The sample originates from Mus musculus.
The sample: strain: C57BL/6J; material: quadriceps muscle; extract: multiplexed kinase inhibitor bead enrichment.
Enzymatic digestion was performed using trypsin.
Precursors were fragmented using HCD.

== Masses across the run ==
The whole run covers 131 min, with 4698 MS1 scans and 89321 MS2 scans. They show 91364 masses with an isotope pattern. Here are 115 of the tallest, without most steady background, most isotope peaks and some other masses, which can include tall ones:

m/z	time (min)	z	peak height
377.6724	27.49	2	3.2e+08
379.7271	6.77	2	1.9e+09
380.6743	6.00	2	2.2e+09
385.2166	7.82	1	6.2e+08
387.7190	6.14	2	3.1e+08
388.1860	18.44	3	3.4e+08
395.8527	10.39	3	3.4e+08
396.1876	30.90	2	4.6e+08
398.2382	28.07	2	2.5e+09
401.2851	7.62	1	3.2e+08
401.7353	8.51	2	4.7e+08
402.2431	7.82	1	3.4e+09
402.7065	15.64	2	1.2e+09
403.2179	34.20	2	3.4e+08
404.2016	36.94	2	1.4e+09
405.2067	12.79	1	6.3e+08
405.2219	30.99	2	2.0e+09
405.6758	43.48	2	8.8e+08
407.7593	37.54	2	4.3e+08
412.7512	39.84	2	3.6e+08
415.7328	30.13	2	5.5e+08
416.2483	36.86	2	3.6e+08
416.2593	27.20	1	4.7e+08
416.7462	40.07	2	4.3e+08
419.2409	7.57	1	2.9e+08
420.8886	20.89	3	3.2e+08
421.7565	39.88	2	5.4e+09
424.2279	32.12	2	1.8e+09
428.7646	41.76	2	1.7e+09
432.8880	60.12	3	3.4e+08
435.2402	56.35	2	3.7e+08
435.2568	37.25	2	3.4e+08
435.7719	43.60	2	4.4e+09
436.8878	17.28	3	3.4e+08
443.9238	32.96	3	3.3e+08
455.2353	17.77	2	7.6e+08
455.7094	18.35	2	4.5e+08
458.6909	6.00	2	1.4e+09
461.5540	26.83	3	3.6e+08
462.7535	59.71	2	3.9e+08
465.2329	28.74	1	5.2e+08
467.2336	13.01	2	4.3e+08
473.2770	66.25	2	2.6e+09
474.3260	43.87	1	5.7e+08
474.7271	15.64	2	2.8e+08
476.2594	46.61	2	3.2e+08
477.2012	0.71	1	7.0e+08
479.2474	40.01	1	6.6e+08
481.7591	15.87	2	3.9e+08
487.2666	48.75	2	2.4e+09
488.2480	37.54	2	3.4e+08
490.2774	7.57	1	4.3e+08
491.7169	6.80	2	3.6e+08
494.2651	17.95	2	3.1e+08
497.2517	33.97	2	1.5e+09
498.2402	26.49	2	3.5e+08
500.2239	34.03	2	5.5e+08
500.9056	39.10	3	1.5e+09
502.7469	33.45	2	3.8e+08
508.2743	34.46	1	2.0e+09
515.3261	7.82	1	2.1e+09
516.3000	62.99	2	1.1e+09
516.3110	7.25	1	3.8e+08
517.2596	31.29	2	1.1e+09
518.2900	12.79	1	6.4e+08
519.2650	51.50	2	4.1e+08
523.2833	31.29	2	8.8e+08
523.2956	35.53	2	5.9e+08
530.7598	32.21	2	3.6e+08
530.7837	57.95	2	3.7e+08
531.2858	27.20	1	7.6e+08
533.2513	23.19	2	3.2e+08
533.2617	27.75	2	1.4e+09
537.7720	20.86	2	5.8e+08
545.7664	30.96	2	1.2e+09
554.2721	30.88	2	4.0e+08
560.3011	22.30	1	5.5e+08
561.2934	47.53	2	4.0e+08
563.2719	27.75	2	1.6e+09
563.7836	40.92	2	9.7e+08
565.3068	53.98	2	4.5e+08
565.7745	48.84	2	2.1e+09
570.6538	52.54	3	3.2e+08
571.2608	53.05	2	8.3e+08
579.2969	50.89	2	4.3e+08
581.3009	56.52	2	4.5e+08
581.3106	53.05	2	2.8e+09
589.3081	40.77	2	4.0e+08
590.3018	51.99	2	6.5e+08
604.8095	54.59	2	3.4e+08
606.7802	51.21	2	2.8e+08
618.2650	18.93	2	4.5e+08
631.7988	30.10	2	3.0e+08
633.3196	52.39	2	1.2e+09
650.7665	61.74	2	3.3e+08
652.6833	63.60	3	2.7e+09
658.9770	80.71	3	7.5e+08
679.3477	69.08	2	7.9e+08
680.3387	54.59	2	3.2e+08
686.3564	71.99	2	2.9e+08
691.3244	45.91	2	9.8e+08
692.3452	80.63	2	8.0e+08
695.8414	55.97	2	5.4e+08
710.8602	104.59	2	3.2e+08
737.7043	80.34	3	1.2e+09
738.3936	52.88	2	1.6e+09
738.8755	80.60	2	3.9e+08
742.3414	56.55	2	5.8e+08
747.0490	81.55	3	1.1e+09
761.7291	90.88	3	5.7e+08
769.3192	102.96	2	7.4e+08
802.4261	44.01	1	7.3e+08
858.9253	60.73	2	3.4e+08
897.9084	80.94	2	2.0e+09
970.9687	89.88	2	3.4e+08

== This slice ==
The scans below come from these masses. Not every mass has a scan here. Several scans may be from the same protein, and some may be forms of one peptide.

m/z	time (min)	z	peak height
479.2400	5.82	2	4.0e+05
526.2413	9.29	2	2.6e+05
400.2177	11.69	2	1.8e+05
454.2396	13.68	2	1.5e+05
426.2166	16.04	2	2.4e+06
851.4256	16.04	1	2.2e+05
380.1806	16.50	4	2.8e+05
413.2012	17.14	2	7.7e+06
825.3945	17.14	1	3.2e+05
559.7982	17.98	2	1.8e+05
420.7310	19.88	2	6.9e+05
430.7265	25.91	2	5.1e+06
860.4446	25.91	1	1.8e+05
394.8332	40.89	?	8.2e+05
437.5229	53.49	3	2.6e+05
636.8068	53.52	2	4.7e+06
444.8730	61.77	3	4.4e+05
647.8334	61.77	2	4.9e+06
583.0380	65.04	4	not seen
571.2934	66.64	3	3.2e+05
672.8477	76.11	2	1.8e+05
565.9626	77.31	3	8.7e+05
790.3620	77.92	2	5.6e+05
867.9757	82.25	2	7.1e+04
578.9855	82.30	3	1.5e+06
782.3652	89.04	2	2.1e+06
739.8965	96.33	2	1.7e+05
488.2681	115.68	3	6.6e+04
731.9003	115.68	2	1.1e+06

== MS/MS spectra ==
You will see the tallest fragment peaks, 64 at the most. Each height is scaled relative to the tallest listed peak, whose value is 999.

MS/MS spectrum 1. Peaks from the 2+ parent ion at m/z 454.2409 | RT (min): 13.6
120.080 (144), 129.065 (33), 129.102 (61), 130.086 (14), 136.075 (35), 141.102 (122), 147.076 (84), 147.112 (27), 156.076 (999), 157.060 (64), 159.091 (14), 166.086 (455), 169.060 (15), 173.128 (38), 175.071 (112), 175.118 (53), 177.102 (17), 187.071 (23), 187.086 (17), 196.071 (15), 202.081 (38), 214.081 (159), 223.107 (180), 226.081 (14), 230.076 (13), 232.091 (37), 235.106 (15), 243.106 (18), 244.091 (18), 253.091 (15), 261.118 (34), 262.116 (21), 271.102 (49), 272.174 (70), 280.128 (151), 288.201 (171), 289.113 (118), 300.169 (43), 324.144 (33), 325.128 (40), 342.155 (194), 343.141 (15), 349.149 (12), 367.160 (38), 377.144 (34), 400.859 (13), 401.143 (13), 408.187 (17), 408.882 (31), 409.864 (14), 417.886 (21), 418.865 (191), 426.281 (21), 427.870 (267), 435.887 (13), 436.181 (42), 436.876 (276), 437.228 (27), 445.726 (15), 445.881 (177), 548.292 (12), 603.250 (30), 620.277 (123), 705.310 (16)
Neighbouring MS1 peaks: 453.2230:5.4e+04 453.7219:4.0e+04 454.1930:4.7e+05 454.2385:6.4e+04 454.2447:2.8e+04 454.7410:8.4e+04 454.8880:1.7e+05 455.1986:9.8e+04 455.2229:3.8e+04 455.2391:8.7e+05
Assignment: RQGYDLR (confidence 75%)
Protein: Nebulin (Neb, A0A571BF46), if the peptide is right
Annotated peaks: 288.201 [y2] | 620.277 [b5] | 175.118 [y1] | 136.075 [immonium Y] | 603.250 [b5-NH3] | 445.726 [prec-NH3++] | 548.292 [y4-H2O]

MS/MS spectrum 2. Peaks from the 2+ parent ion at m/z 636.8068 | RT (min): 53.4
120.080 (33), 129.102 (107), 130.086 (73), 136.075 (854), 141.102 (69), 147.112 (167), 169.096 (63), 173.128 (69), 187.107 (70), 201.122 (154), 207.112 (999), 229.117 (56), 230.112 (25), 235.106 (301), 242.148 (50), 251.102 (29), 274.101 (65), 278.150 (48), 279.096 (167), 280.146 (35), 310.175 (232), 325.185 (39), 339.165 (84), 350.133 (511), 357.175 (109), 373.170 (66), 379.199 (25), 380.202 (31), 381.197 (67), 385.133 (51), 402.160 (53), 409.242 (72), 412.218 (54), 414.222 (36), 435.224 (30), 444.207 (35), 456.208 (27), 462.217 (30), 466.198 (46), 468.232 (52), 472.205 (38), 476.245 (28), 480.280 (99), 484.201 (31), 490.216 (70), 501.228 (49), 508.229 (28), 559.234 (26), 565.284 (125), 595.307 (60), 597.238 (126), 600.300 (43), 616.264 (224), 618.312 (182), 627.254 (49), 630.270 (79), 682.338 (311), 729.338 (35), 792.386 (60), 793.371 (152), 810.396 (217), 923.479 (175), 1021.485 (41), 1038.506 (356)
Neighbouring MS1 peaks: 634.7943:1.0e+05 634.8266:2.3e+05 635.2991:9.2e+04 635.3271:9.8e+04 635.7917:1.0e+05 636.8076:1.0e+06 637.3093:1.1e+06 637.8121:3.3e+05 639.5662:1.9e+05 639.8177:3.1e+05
Assignment: AYDLQSDAVYK (confidence 99%)
Protein: Nebulin (Neb, A0A571BF46)
Annotated peaks: 207.112 [a2] | 136.075 [immonium Y] | 350.133 [b3] | 1038.506 [y9] | 682.338 [y6] | 235.106 [b2] | 310.175 [y2] | 810.396 [y7] | 923.479 [y8] | 279.096 [internal YD] | 147.112 [y1] | 201.122 [internal DL-CO] | 793.371 [y7-NH3] | 357.175 [internal DLQ] | 129.102 [y1-H2O] | 480.280 [y4] | 130.086 [y1-NH3] | 409.242 [y3] | 373.170 [internal SDAV] | 274.101 [internal SDA] | 595.307 [y5] | 792.386 [y7-H2O] | 229.117 [internal DL] | 402.160 [internal QSDA] | 242.148 [internal LQ] | 1021.485 [y9-NH3] | 444.207 [internal DLQS] | 251.102 [internal YD-CO]

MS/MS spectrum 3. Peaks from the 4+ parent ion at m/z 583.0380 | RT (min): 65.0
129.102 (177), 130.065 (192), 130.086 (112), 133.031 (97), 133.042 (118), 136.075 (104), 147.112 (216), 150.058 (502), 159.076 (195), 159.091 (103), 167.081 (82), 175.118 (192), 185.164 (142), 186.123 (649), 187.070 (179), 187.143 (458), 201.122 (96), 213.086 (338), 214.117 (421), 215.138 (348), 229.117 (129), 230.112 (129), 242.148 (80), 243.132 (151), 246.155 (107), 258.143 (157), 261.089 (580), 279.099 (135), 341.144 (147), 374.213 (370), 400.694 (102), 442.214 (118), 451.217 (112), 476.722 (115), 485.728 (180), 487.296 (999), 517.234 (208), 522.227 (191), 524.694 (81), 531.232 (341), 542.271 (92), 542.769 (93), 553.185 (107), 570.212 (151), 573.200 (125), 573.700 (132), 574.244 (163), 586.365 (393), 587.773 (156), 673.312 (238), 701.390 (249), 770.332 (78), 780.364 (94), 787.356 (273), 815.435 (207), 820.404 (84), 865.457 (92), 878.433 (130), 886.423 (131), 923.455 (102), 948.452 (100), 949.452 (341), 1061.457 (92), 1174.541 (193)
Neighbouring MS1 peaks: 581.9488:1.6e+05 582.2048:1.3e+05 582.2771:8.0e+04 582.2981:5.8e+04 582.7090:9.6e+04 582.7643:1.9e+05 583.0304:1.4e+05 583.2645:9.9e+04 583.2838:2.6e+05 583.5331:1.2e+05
Assignment: HPLHEWTC[Carbamidomethyl]LPDQNDVIQAR (confidence 90%)
Protein: Nebulin (Neb, A0A571BF46)
Annotated peaks: 487.296 [y4] | 586.365 [y5] | 374.213 [y3] | 531.232 [b8++] | 701.390 [y6] | 815.435 [y7] | 1174.541 [b9] | 175.118 [y1] | 522.227 [b8-H2O++] | 587.773 [b9++] | 570.212 [internal PDQND] | 243.132 [b4++] | 341.144 [internal PDQ] | 133.042 [immonium C(cam)] | 442.214 [b7-H2O++] | 451.217 [b7++] | 246.155 [y2] | 159.091 [immonium W] | 400.694 [b6++] | 1061.457 [b8]

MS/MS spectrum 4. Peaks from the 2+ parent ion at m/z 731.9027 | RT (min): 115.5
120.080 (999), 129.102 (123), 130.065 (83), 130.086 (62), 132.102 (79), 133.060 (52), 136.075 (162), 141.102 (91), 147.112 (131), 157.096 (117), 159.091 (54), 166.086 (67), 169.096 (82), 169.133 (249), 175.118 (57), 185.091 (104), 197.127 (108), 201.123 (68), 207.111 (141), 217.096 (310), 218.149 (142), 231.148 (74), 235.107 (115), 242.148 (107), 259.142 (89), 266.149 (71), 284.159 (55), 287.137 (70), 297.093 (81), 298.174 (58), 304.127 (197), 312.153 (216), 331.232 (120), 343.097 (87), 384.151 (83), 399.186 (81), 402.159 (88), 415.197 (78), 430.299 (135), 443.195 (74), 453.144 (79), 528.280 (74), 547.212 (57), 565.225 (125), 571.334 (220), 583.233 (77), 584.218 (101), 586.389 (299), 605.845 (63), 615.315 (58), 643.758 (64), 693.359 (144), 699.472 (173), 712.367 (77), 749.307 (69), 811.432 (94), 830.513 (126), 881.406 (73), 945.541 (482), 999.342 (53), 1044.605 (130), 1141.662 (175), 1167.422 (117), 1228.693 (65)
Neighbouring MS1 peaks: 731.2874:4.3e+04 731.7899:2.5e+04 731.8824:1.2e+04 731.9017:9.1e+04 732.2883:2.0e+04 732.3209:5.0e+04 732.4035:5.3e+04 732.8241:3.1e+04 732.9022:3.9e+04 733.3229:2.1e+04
Assignment: FSSPVDMLGVVLAK (confidence 99%)
Protein: Nebulin (Neb, A0A571BF46)
Annotated peaks: 120.080 [immonium F] | 945.541 [y9] | 217.096 [b2-H2O] | 586.389 [y6] | 169.133 [internal PV-CO] | 571.334 [y11++] | 312.153 [internal PVD] | 304.127 [b3-H2O] | 1141.662 [y11] | 699.472 [y7] | 218.149 [y2] | 207.111 [a2] | 430.299 [y4] | 147.112 [y1] | 1044.605 [y10] | 830.513 [y8] | 129.102 [y1-H2O] | 331.232 [y3] | 157.096 [internal GV] | 235.107 [b2] | 197.127 [internal PV] | 185.091 [internal SP] | 399.186 [internal SPVD] | 443.195 [internal PVDM] | 266.149 [internal SPV-H2O] | 201.123 [y2-NH3] | 1228.693 [y12] | 605.845 [y12-H2O++] | 130.086 [y1-NH3] | 284.159 [internal SPV]

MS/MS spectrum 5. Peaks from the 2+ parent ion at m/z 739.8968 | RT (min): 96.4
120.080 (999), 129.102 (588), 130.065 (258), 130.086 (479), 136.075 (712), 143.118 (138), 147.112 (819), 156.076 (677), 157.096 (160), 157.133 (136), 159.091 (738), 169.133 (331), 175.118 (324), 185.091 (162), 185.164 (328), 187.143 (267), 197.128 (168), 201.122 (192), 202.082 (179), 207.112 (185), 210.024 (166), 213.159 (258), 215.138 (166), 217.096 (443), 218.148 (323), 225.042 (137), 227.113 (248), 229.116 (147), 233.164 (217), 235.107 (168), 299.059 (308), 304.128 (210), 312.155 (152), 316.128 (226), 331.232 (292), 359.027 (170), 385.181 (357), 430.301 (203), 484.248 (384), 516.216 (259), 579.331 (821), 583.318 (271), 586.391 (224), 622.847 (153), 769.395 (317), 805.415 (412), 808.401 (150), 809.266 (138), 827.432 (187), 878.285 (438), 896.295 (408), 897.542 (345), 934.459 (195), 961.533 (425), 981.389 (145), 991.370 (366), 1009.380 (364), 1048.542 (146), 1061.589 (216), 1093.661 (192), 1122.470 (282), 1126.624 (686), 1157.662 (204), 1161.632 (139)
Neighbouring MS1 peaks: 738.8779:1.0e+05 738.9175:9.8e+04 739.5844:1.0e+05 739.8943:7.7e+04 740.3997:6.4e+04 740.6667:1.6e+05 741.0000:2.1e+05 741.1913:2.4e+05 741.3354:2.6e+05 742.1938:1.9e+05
Relative to scan 4, the neutral mass is about 15.99 Da heavier. The peaks in common include that scan's b2, y1, y2, y3, y4 and y6. Moved by the same mass, divided by the ion's charge: scan 4's y9 to 961.533, y11 to 1157.662, y11++ to 579.331.
Assignment: FSSPVDM[Oxidation]LGVVLAK (confidence 99%)
Protein: Nebulin (Neb, A0A571BF46)
Annotated peaks: 120.080 [immonium F] | 579.331 [y11++] | 147.112 [y1] | 129.102 [y1-H2O] | 130.086 [y1-NH3] | 217.096 [b2-H2O] | 961.533 [y9] | 897.542 [y9-CH4SO] | 218.148 [y2] | 331.232 [y3] | 586.391 [y6] | 304.128 [b3-H2O] | 1157.662 [y11] | 430.301 [y4] | 1093.661 [y11-CH4SO] | 201.122 [y2-NH3] | 207.112 [a2] | 235.107 [b2] | 622.847 [y12++] | 312.155 [internal PVD]

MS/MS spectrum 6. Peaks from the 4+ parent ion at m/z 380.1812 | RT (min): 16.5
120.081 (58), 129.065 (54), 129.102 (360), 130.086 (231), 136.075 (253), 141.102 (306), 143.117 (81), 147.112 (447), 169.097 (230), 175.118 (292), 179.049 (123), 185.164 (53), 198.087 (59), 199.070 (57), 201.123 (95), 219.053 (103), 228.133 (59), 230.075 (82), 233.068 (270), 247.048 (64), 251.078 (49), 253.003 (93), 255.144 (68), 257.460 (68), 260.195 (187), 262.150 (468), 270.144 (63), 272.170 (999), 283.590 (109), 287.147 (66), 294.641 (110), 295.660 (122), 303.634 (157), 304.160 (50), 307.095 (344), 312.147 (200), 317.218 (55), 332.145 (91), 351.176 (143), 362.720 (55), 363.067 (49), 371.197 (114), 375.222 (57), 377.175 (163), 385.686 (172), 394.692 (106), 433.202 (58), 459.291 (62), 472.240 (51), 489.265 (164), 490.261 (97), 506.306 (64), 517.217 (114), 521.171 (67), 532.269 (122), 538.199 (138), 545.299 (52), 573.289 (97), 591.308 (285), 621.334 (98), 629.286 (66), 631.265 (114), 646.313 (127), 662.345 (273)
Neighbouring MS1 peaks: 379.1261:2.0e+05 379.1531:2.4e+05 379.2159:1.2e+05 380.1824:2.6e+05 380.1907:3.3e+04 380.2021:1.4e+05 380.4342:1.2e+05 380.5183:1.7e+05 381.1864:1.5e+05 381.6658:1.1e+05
Assignment: GHHIGAQSVEDDPR (confidence 99%)
Protein: Nebulin (Neb, A0A571BF46)
Annotated peaks: 272.170 [y2] | 175.118 [y1] | 385.686 [b8-H2O++] | 351.176 [b7++] | 631.265 [y5] | 394.692 [b8++] | 573.289 [b6] | 332.145 [b3] | 255.144 [y2-NH3] | 287.147 [b6++]

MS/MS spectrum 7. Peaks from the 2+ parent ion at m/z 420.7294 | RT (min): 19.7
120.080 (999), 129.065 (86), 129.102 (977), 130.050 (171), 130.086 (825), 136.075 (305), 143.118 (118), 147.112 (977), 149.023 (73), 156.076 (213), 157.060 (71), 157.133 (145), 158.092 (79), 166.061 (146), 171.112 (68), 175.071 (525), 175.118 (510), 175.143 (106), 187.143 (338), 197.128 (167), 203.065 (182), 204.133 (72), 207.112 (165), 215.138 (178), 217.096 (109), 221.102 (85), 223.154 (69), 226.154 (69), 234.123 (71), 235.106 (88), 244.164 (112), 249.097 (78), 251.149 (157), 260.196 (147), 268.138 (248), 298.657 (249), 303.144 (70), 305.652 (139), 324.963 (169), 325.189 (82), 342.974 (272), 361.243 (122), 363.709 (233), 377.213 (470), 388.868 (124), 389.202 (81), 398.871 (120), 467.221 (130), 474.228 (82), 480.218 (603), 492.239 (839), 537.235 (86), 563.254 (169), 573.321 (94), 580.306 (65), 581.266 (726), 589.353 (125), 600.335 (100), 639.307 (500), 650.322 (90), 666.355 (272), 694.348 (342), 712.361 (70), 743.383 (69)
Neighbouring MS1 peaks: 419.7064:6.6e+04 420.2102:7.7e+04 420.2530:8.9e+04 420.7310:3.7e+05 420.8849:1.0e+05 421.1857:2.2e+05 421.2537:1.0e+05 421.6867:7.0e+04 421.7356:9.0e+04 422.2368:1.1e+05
Assignment: [Gln->pyro-Glu]-QRPDTLK (confidence 95%)
Protein: Nebulin (Neb, A0A571BF46)
Annotated peaks: 147.112 [y1] | 129.102 [y1-H2O] | 130.086 [y1-NH3] | 581.266 [b5] | 480.218 [b4] | 694.348 [b6] | 666.355 [a6] | 268.138 [b2] | 563.254 [b5-H2O] | 260.196 [y2] | 361.243 [y3] | 573.321 [y5]

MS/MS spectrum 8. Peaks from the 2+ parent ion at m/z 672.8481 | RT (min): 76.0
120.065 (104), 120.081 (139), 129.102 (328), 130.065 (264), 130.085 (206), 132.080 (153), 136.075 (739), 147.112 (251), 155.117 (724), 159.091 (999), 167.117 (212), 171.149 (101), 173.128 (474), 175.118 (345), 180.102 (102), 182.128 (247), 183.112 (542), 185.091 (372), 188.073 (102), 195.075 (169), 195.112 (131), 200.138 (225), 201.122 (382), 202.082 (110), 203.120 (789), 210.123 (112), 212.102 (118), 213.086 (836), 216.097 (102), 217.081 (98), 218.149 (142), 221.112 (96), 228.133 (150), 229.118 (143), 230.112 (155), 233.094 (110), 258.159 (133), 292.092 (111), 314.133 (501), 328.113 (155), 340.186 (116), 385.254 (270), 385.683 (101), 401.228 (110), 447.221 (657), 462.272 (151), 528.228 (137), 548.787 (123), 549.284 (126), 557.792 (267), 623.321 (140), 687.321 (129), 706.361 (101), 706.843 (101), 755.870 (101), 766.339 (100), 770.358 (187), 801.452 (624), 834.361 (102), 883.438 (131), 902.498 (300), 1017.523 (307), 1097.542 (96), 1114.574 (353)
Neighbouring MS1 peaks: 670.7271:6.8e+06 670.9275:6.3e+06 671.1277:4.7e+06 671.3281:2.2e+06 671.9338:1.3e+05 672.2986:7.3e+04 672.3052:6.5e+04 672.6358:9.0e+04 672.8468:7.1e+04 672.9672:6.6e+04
Assignment: VMPDTPEIMLAK (confidence 99%)
Protein: Nebulin (Neb, A0A571BF46)
Annotated peaks: 203.120 [a2] | 801.452 [y7] | 314.133 [internal PDT] | 201.122 [y2-NH3] | 1114.574 [y10] | 129.102 [y1-H2O] | 1017.523 [y9] | 902.498 [y8] | 557.792 [y10++] | 147.112 [y1] | 200.138 [y2-H2O] | 130.085 [y1-NH3] | 462.272 [y4] | 218.149 [y2] | 549.284 [y10-NH3++] | 548.787 [y10-H2O++] | 340.186 [internal PEI] | 401.228 [y7++] | 1097.542 [y10-NH3]

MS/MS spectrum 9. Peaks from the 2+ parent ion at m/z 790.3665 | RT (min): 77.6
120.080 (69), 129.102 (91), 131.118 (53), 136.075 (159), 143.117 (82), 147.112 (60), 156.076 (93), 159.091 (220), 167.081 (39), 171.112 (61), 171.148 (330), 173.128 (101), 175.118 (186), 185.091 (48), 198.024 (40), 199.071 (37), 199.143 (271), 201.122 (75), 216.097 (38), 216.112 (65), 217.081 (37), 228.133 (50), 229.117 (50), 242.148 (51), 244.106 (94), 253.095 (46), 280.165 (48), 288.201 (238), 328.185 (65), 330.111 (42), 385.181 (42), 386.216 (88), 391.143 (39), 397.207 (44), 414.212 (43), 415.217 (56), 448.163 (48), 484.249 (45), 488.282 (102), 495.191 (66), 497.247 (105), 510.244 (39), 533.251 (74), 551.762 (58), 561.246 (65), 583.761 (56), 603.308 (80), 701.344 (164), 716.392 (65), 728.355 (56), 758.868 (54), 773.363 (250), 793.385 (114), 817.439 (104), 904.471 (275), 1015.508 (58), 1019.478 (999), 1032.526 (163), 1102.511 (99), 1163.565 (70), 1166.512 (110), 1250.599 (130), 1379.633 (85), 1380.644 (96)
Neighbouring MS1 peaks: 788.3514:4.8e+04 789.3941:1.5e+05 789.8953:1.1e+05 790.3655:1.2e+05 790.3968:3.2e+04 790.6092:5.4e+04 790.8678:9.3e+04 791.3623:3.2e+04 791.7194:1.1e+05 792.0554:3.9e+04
Assignment: GIGWM[Oxidation]PEGSIEMTR (confidence 90%)
Protein: Nebulin (Neb, A0A571BF46)
Annotated peaks: 1019.478 [y9] | 159.091 [immonium W] | 175.118 [y1] | 793.385 [y7] | 1166.512 [y10] | 497.247 [b5-CH4SO] | 1102.511 [y10-CH4SO] | 386.216 [a4] | 143.117 [a2] | 533.251 [a5] | 561.246 [b5] | 171.112 [b2] | 551.762 [y10-CH4SO++] | 583.761 [y10++] | 228.133 [b3] | 414.212 [b4] | 510.244 [y9++] | 391.143 [internal GWM[Oxidation]]
Likely interfering peptide: VVESMQSTLDAEIR, charge 2, m/z 789.39; its peaks: 199.143 [b2] | 288.201 [y2] | 328.185 [b3] | 415.217 [b4] | 488.282 [y4] | 603.308 [y5] | 716.392 [y6] | 817.439 [y7] | 904.471 [y8] | 1032.526 [y9] | 1163.565 [y10] | 1250.599 [y11] | 1379.633 [y12]

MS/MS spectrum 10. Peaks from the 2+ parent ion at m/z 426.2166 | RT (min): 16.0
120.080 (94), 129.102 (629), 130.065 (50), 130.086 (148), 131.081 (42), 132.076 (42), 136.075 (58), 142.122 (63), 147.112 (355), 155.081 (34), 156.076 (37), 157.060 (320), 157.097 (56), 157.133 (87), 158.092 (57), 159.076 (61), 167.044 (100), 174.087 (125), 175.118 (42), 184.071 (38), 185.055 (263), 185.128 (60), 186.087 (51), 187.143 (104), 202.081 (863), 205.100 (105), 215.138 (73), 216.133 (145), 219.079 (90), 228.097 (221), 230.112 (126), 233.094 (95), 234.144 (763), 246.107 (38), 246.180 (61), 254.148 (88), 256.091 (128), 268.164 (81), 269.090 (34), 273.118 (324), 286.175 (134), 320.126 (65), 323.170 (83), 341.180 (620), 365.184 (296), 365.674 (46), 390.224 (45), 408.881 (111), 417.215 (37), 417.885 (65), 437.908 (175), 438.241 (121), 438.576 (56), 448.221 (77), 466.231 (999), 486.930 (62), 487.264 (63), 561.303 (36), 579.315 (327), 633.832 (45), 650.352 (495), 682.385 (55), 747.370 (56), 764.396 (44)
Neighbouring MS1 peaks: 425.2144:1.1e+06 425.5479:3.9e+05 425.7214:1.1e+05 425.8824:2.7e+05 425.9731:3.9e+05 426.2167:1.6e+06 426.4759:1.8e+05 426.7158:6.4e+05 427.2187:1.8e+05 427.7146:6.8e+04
Assignment: SNAITMSK (confidence 99%)
Protein: Nebulin (Neb, A0A571BF46)
Annotated peaks: 466.231 [y4] | 202.081 [b2] | 234.144 [y2] | 129.102 [y1-H2O] | 650.352 [y6] | 147.112 [y1] | 579.315 [y5] | 273.118 [b3] | 365.184 [y3] | 185.055 [b2-NH3] | 130.086 [y1-NH3] | 216.133 [y2-H2O] | 286.175 [internal AIT] | 256.091 [b3-NH3] | 174.087 [a2] | 205.100 [internal TM-CO] | 187.143 [internal IT-CO] | 233.094 [internal TM] | 219.079 [internal MS] | 157.133 [internal AI-CO] | 268.164 [internal AIT-H2O] | 448.221 [y4-H2O] | 215.138 [internal IT] | 320.126 [internal TMS] | 185.128 [internal AI] | 158.092 [internal NA-CO] | 747.370 [y7-NH3] | 186.087 [internal NA] | 764.396 [y7] | 184.071 [b2-H2O] | 417.215 [prec-H2O++] | 561.303 [y5-H2O]

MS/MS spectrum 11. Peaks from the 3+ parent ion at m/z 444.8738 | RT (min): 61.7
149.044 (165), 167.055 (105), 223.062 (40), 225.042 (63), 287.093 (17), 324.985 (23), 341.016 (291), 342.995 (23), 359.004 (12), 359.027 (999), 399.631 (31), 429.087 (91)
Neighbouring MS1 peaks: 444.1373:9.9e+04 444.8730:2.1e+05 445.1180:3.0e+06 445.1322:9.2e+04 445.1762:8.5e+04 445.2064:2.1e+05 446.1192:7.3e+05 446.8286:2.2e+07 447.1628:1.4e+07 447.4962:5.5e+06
Assignment: not identified

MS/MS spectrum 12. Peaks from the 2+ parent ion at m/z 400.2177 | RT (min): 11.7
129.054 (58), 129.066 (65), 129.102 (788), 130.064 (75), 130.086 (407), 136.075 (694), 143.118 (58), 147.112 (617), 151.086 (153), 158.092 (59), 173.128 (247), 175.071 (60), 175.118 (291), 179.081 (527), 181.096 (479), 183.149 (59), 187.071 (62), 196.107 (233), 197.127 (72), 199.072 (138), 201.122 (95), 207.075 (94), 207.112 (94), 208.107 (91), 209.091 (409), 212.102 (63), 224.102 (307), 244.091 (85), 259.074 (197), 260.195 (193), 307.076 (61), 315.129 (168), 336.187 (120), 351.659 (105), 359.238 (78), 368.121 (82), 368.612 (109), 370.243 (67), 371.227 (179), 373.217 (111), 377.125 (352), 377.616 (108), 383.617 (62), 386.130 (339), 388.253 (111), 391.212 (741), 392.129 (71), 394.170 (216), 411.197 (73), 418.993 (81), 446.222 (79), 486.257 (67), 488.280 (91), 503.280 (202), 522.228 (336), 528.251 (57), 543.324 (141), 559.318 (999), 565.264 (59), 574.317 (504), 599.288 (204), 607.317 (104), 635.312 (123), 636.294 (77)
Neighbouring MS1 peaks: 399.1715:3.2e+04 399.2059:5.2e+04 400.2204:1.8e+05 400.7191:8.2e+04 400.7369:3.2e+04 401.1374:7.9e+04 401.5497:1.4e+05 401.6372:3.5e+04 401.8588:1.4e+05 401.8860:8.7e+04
Assignment: QPADQLK (confidence 99%)
Protein: Nebulin (Neb, A0A571BF46)
Annotated peaks: 129.102 [y1-H2O] | 391.212 [prec-H2O++] | 147.112 [y1] | 574.317 [y5] | 209.091 [b2-NH3] | 130.086 [y1-NH3] | 522.228 [b5-H2O] | 394.170 [b4-H2O] | 503.280 [y4] | 260.195 [y2] | 371.227 [y3-NH3] | 315.129 [internal ADQ] | 635.312 [b6-H2O] | 336.187 [y6++] | 388.253 [y3] | 208.107 [b2-H2O] | 636.294 [b6-NH3] | 486.257 [y4-NH3] | 370.243 [y3-H2O]

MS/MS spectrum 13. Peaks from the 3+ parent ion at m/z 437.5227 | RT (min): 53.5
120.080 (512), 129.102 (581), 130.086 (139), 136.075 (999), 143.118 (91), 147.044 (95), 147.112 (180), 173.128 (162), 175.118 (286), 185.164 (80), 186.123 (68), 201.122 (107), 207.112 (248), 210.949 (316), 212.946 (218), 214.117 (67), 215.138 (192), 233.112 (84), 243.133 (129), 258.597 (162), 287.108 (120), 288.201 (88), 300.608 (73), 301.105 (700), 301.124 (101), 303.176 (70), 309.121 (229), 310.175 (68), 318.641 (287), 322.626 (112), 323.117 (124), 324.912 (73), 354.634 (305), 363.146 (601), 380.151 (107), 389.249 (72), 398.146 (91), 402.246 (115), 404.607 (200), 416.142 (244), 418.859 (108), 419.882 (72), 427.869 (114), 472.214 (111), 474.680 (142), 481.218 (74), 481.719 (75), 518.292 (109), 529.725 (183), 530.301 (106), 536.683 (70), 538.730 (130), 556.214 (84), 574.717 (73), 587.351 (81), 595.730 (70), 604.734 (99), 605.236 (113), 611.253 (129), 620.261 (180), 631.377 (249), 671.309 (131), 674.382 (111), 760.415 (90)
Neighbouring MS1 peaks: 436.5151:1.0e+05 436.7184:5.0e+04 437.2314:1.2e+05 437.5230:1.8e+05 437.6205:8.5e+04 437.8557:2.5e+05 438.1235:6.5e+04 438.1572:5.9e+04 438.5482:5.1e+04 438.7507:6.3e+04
Assignment: AYDLQSDAVYK with a calcium ion in place of two protons (+37.947 Da) (unlocalised) (confidence 60%)
Protein: Nebulin (Neb, A0A571BF46), if the peptide is right
Annotated peaks: 136.075 [immonium Y] | 129.102 [y1-H2O] | 207.112 [a2] | 529.725 [y9-H2O++] | 147.112 [y1] | 620.261 [y10++] | 130.086 [y1-NH3] | 538.730 [y9++] | 611.253 [y10-H2O++] | 472.214 [y8-H2O++] | 481.719 [y8++ 13C] | 481.218 [y8++] | 310.175 [y2]

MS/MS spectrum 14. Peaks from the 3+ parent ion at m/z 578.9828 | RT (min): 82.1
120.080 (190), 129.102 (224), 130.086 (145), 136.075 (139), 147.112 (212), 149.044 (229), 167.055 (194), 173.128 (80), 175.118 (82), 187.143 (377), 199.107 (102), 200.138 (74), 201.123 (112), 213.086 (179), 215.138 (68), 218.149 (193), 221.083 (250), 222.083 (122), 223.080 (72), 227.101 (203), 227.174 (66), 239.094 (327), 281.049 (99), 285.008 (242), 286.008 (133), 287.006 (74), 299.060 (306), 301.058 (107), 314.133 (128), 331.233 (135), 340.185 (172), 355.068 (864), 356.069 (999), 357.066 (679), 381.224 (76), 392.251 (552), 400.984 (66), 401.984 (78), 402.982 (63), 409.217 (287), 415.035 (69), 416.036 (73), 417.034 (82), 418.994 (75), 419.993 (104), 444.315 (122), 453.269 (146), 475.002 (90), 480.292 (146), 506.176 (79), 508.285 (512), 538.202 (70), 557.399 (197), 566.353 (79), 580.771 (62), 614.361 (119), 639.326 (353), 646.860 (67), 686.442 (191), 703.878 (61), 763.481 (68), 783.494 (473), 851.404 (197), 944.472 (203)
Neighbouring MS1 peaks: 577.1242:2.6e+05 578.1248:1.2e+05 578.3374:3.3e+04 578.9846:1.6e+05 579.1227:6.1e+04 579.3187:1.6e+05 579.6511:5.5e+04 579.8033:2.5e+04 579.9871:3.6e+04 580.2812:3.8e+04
Assignment: ASIHVMPDTPEILLAK (confidence 99%)
Protein: Nebulin (Neb, A0A571BF46)
Annotated peaks: 392.251 [y7++] | 508.285 [b5] | 783.494 [y7] | 639.326 [b6] | 409.217 [b4] | 129.102 [y1-H2O] | 147.112 [y1] | 557.399 [y5] | 851.404 [b8] | 218.149 [y2] | 686.442 [y6] | 340.185 [internal PEI] | 453.269 [internal PEIL] | 480.292 [a5] | 130.086 [y1-NH3] | 331.233 [y3] | 314.133 [internal PDT] | 444.315 [y4] | 201.123 [y2-NH3] | 566.353 [internal PEILL] | 381.224 [a4] | 200.138 [y2-H2O] | 580.771 [b11-H2O++]

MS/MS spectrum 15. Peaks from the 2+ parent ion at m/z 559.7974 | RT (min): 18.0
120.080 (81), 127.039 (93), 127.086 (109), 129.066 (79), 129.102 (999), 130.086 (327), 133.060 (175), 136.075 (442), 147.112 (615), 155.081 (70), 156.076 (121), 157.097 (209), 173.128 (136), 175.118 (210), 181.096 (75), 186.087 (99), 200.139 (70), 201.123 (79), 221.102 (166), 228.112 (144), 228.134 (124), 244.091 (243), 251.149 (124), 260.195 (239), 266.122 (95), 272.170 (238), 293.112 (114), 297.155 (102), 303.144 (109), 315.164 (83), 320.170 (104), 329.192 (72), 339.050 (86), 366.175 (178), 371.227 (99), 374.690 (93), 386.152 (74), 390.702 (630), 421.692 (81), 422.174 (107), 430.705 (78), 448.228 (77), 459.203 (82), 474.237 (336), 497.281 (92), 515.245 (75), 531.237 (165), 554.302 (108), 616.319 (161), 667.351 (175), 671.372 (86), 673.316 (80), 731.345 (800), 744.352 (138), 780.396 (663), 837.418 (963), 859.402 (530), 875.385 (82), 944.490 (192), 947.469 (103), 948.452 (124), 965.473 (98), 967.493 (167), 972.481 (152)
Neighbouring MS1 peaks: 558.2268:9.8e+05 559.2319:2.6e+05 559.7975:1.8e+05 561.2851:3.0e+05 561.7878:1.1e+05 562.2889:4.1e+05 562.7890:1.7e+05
Assignment: YRQPADQLK (confidence 99%)
Protein: Nebulin (Neb, A0A571BF46)
Annotated peaks: 129.102 [y1-H2O] | 731.345 [b6] | 147.112 [y1] | 859.402 [b7] | 136.075 [immonium Y] | 130.086 [y1-NH3] | 260.195 [y2] | 944.490 [a8] | 366.175 [b6++] | 616.319 [b5] | 972.481 [b8] | 303.144 [b2-NH3] | 320.170 [b2] | 297.155 [internal QPA] | 371.227 [y3-NH3] | 671.372 [y6] | 421.692 [b7-NH3++] | 448.228 [b3]

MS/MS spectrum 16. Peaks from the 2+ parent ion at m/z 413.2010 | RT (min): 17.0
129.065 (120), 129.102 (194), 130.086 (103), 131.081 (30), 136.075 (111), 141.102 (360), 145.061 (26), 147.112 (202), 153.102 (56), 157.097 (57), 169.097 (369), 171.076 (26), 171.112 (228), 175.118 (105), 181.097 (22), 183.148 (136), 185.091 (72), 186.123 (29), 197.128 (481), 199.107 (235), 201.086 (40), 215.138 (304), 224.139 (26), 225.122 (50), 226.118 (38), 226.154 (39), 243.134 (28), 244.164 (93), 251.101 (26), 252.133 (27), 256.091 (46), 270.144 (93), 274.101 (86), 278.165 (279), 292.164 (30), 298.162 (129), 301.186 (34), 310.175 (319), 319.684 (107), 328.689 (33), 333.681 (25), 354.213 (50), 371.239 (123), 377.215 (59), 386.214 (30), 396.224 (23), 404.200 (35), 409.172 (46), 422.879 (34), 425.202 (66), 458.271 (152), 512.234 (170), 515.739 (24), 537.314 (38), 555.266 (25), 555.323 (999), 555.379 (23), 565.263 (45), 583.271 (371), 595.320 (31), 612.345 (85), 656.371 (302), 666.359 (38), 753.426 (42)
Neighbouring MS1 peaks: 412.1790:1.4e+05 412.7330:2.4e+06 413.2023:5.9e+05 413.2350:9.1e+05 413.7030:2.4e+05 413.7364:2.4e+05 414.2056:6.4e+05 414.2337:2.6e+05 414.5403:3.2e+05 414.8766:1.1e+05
Assignment: EIASDYK (confidence 99%)
Protein: Nebulin (Neb, A0A571BF46)
Annotated peaks: 583.271 [y5] | 310.175 [y2] | 215.138 [a2] | 147.112 [y1] | 129.102 [y1-H2O] | 512.234 [y4] | 136.075 [immonium Y] | 130.086 [y1-NH3] | 274.101 [internal ASD] | 425.202 [y3] | 225.122 [b2-H2O] | 256.091 [internal ASD-H2O] | 565.263 [y5-H2O] | 404.200 [prec-H2O++] | 292.164 [y2-H2O] | 243.134 [b2]

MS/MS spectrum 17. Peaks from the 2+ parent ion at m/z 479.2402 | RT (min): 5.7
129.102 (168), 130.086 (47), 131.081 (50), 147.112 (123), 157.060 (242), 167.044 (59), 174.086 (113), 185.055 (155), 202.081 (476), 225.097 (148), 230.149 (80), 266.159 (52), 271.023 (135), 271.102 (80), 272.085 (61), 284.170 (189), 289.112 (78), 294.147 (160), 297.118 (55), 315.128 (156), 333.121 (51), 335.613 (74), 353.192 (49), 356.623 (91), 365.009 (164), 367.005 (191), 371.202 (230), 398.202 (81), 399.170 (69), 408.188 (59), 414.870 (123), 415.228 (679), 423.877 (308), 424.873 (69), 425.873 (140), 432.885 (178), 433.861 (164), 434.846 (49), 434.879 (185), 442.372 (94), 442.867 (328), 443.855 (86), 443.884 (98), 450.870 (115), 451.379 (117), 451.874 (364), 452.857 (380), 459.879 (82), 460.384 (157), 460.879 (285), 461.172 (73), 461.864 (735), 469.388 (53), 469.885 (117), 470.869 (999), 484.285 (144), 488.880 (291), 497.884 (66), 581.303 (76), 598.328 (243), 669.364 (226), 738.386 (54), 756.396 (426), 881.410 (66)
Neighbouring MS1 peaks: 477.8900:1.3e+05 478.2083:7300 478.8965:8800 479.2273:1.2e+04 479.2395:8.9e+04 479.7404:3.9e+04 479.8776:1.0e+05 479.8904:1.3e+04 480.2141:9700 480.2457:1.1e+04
Assignment: SNSANISHK (confidence 99%)
Protein: Nebulin (Neb, A0A571BF46)
Annotated peaks: 202.081 [b2] | 756.396 [y7] | 598.328 [y5] | 371.202 [y3] | 669.364 [y6] | 284.170 [y2] | 129.102 [y1-H2O] | 185.055 [b2-NH3] | 484.285 [y4] | 147.112 [y1] | 174.086 [a2] | 271.102 [b3-H2O] | 289.112 [b3] | 581.303 [y5-NH3] | 272.085 [b3-NH3] | 738.386 [y7-H2O] | 266.159 [y2-H2O] | 353.192 [y3-H2O] | 130.086 [y1-NH3]

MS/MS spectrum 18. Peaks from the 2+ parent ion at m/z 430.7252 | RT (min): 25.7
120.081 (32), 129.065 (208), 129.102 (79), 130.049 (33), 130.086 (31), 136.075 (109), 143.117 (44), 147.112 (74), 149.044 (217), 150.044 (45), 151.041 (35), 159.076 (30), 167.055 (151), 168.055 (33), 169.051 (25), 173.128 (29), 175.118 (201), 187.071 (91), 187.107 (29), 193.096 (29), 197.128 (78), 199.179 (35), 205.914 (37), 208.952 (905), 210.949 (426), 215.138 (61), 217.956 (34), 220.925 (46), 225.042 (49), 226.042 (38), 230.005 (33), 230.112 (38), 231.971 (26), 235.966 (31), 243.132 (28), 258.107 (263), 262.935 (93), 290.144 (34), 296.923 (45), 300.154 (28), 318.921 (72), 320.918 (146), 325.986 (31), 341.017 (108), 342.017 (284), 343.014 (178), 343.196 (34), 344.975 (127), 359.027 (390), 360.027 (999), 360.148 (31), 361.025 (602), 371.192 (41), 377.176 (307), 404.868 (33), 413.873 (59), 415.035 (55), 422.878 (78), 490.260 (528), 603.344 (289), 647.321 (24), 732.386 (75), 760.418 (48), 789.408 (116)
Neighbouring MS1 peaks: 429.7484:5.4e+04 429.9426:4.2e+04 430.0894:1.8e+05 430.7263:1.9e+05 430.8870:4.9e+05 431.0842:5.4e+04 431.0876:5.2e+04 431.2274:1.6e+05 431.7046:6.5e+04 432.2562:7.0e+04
Assignment: AGEILSDR (confidence 99%)
Protein: Nebulin (Neb, A0A571BF46)
Annotated peaks: 490.260 [y4] | 377.176 [y3] | 603.344 [y5] | 258.107 [b3] | 129.065 [b2] | 175.118 [y1] | 789.408 [y7] | 732.386 [y6] | 371.192 [b4] | 230.112 [a3] | 290.144 [y2] | 343.196 [a4] | 360.148 [y3-NH3] | 300.154 [internal GEI]

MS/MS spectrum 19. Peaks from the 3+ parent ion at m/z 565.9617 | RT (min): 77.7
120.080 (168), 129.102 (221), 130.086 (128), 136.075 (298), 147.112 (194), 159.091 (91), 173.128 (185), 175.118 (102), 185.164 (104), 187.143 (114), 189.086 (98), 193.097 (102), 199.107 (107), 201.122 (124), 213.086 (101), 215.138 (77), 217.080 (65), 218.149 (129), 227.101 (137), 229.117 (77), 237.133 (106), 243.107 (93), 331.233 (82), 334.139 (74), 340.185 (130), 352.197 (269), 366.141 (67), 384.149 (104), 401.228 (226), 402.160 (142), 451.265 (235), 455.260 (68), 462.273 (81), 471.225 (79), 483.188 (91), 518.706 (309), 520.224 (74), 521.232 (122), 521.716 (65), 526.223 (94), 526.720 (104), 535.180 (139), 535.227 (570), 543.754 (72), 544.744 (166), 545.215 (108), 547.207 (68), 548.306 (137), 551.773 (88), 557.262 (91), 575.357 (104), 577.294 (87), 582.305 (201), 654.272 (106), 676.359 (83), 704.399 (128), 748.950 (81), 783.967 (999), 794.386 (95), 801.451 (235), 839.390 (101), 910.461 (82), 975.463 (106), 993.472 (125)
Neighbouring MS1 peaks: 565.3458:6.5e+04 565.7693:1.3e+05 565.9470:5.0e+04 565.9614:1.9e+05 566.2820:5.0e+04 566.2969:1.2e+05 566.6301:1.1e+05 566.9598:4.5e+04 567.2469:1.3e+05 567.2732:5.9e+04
Relative to scan 8, the neutral mass is about 351.18 Da heavier. Shared peaks include scan 8's y1, y2, y4, y7 and y7++.
Assignment: TIHVMPDTPEIMLAK (confidence 99%)
Protein: Nebulin (Neb, A0A571BF46)
Annotated peaks: 352.197 [b3] | 451.265 [b4] | 801.451 [y7] | 401.228 [y7++] | 129.102 [y1-H2O] | 582.305 [b5] | 147.112 [y1] | 340.185 [b6++] | 218.149 [y2] | 704.399 [y6] | 130.086 [y1-NH3] | 201.122 [y2-NH3] | 187.143 [a2] | 575.357 [y5] | 794.386 [b7] | 331.233 [y3] | 462.273 [y4] | 471.225 [internal PEIM] | 215.138 [b2]

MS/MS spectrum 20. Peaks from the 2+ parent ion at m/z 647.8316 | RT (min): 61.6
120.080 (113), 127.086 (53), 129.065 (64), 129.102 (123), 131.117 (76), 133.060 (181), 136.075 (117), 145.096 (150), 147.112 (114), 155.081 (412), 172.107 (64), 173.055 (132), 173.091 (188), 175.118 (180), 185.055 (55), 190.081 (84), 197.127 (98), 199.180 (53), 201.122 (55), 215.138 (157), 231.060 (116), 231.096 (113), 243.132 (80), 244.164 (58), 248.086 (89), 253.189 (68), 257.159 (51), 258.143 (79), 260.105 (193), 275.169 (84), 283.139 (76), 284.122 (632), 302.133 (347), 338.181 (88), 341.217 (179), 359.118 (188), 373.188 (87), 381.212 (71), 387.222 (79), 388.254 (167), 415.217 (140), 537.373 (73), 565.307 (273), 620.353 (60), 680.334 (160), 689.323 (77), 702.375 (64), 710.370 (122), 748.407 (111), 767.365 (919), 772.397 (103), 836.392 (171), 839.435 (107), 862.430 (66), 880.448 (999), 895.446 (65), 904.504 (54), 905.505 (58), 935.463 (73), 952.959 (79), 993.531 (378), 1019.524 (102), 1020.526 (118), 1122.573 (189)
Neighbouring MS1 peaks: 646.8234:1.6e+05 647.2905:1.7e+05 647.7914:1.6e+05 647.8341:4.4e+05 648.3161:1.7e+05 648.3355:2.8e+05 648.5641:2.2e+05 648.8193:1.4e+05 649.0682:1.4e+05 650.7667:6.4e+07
Assignment: ATEILSDNIYR (confidence 99%)
Protein: Nebulin (Neb, A0A571BF46)
Annotated peaks: 880.448 [y7] | 767.365 [y6] | 284.122 [b3-H2O] | 155.081 [b2-H2O] | 993.531 [y8] | 302.133 [b3] | 565.307 [y4] | 1122.573 [y9] | 173.091 [b2] | 175.118 [y1] | 680.334 [y5] | 215.138 [internal EI-CO] | 145.096 [a2] | 415.217 [b4] | 136.075 [immonium Y] | 231.096 [internal TE] | 338.181 [y2] | 243.132 [internal EI] | 387.222 [a4] | 862.430 [y7-H2O] | 201.122 [internal LS]
Likely interfering peptide: DDQVFSM[Oxidation]NPPK, charge 2, m/z 647.29; its peaks: 147.112 [y1] | 231.060 [b2] | 244.164 [y2] | 341.217 [y3] | 359.118 [b3] | 689.323 [y6] | 836.392 [y7] | 935.463 [y8]

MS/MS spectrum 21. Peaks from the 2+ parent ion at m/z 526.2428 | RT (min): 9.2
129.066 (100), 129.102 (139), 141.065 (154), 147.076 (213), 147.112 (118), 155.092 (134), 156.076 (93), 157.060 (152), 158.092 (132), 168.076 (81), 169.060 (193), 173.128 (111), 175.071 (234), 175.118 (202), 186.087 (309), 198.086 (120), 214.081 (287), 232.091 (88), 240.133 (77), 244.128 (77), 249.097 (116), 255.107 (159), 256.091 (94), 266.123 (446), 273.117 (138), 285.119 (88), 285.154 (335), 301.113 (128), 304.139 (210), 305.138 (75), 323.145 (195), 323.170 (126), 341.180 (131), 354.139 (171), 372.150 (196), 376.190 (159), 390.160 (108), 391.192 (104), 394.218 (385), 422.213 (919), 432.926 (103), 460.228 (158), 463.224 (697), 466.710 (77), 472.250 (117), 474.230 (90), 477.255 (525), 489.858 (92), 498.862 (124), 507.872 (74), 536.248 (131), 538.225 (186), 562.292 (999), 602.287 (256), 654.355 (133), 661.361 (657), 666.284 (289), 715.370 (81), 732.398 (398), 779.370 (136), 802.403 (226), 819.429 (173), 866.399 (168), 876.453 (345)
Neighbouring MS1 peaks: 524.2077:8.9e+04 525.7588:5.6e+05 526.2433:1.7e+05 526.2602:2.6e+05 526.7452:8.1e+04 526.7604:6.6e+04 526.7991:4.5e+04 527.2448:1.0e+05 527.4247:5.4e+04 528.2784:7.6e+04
Assignment: ANSLQM[Oxidation]SER (confidence 99%)
Protein: Nebulin (Neb, A0A571BF46)
Annotated peaks: 186.087 [b2] | 666.284 [y5] | 602.287 [y5-CH4SO] | 802.403 [y7-CH4SO] | 175.118 [y1] | 169.060 [b2-NH3] | 538.225 [y4] | 866.399 [y7] | 255.107 [b3-H2O] | 273.117 [b3] | 779.370 [y6] | 158.092 [a2] | 391.192 [y3] | 256.091 [b3-NH3] | 474.230 [y4-CH4SO] | 168.076 [b2-H2O] | 715.370 [y6-CH4SO]

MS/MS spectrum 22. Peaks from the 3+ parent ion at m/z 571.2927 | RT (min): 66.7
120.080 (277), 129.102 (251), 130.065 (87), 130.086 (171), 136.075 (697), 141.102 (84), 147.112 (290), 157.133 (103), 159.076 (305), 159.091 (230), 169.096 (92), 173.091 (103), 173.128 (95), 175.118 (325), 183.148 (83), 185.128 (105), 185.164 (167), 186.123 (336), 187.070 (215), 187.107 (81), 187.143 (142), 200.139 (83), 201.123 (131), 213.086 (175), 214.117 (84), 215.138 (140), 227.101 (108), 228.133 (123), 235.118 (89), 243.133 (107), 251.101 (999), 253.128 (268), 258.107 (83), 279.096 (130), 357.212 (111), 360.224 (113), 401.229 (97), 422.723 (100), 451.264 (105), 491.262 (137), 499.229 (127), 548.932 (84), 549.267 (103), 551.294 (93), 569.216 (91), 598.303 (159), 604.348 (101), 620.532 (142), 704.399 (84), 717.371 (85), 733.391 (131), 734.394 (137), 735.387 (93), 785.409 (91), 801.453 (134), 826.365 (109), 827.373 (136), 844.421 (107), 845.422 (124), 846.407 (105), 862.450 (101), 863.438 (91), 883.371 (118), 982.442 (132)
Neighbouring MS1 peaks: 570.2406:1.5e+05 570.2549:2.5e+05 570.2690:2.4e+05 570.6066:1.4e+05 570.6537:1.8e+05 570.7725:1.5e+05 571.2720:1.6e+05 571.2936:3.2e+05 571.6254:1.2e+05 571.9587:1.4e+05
Relative to scan 19, the neutral mass is about 15.99 Da heavier. The peaks in common include that scan's b2, b4, y1, y6, y7 and y7++. Moved by the same mass: that scan's b5 to 598.303.
Assignment: TIHVM[Oxidation]PDTPEIMLAK (confidence 90%)
Protein: Nebulin (Neb, A0A571BF46)
Annotated peaks: 147.112 [y1] | 129.102 [y1-H2O] | 130.086 [y1-NH3] | 598.303 [b5] | 187.143 [a2] | 215.138 [b2] | 801.453 [y7] | 201.123 [y2-NH3] | 451.264 [b4] | 401.229 [y7++] | 704.399 [y6] | 200.139 [y2-H2O]
Likely interfering peptide: DYQELMNVK, charge 2, m/z 570.27; its peaks: 279.096 [b2] | 360.224 [y3] | 491.262 [y4] | 604.348 [y5] | 733.391 [y6]

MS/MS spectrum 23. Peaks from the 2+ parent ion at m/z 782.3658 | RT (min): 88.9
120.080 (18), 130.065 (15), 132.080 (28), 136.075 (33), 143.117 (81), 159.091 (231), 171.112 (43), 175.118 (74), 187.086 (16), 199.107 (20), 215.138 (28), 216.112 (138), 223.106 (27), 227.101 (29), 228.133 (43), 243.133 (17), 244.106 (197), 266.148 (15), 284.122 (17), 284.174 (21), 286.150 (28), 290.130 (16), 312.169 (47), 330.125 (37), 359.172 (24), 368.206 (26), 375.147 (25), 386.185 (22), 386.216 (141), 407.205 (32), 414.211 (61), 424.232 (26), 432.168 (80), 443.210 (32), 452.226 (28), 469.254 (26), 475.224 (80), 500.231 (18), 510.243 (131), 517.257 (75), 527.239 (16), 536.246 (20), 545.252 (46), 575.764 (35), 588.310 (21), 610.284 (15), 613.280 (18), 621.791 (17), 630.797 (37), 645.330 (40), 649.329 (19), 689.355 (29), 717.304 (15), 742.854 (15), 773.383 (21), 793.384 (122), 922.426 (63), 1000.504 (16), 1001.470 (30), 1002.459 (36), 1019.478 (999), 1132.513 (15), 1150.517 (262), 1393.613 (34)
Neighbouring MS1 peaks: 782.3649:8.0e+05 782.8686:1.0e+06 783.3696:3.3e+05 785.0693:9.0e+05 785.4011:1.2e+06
Relative to scan 9, the neutral mass is about 16.00 Da lighter. Recurring here: scan 9's b2, b3, b4, y1, y7, y9 and y9++. Moved by the same mass, divided by the ion's charge: that scan's b5 to 545.252, y10 to 1150.517, y10++ to 575.764.
Assignment: GIGWMPEGSIEMTR (confidence 99%)
Protein: Nebulin (Neb, A0A571BF46)
Annotated peaks: 1019.478 [y9] | 1150.517 [y10] | 159.091 [immonium W] | 244.106 [internal GW] | 386.216 [a4] | 216.112 [internal GW-CO] | 510.243 [y9++] | 793.384 [y7] | 143.117 [a2] | 517.257 [a5] | 175.118 [y1] | 922.426 [y8] | 414.211 [b4] | 545.252 [b5] | 171.112 [b2] | 228.133 [b3] | 1002.459 [y9-NH3] | 575.764 [y10++] | 1393.613 [y12] | 407.205 [y3] | 1001.470 [y9-H2O] | 227.101 [internal PE] | 215.138 [internal IE-CO] | 375.147 [internal GWM] | 536.246 [y4] | 199.107 [internal PE-CO] | 649.329 [y5] | 613.280 [internal PEGSIE] | 284.122 [internal PEG] | 243.133 [internal IE] | 527.239 [b5-H2O] | 1132.513 [y10-H2O]

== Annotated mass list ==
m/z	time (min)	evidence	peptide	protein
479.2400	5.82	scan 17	SNSANISHK	Neb
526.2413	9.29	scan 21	ANSLQM[Oxidation]SER	Neb
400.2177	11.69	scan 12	QPADQLK	Neb
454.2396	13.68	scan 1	RQGYDLR (uncertain)	Neb, if the peptide is right
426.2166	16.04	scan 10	SNAITMSK	Neb
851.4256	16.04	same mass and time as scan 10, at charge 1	SNAITMSK	Neb
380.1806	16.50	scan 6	GHHIGAQSVEDDPR	Neb
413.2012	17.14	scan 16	EIASDYK	Neb
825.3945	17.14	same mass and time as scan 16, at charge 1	EIASDYK	Neb
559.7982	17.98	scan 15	YRQPADQLK	Neb
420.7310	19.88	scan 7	[Gln->pyro-Glu]-QRPDTLK	Neb
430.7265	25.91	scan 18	AGEILSDR	Neb
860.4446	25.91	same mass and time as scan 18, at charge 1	AGEILSDR	Neb
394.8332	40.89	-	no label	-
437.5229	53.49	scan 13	AYDLQSDAVYK, carrying a calcium ion in place of two protons (+37.947 Da) at an undetermined site (uncertain)	Neb, if the peptide is right
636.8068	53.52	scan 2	AYDLQSDAVYK	Neb
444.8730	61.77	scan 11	no label	-
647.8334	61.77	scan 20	ATEILSDNIYR	Neb
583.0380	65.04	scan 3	HPLHEWTC[Carbamidomethyl]LPDQNDVIQAR	Neb
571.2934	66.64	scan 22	TIHVM[Oxidation]PDTPEIMLAK	Neb
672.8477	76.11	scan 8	VMPDTPEIMLAK	Neb
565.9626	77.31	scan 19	TIHVMPDTPEIMLAK	Neb
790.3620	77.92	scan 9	GIGWM[Oxidation]PEGSIEMTR	Neb
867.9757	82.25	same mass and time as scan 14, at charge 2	ASIHVMPDTPEILLAK	Neb
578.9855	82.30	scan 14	ASIHVMPDTPEILLAK	Neb
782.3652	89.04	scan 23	GIGWMPEGSIEMTR	Neb
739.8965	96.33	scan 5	FSSPVDM[Oxidation]LGVVLAK	Neb
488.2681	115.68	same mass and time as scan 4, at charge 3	FSSPVDMLGVVLAK	Neb
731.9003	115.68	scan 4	FSSPVDMLGVVLAK	Neb

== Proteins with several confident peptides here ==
- Scans 2, 3, 4, 5, 6, 7, 8, 9, 10, 12, 14, 15, 16, 17, 18, 19, 20, 21, 22 and 23: 17 peptides of Nebulin (Neb, A0A571BF46). These scans cover residues 3593-3611, 3648-3665, 3700-3714, 3754-3760, 3856-3866, 3891-3898, 3900-3908, 3923-3930, 3942-3966, 4013-4026, 4053-4066, 4117-4130 and 4166-4174 of its 7488 residues. Scans 1 and 13 may belong here too.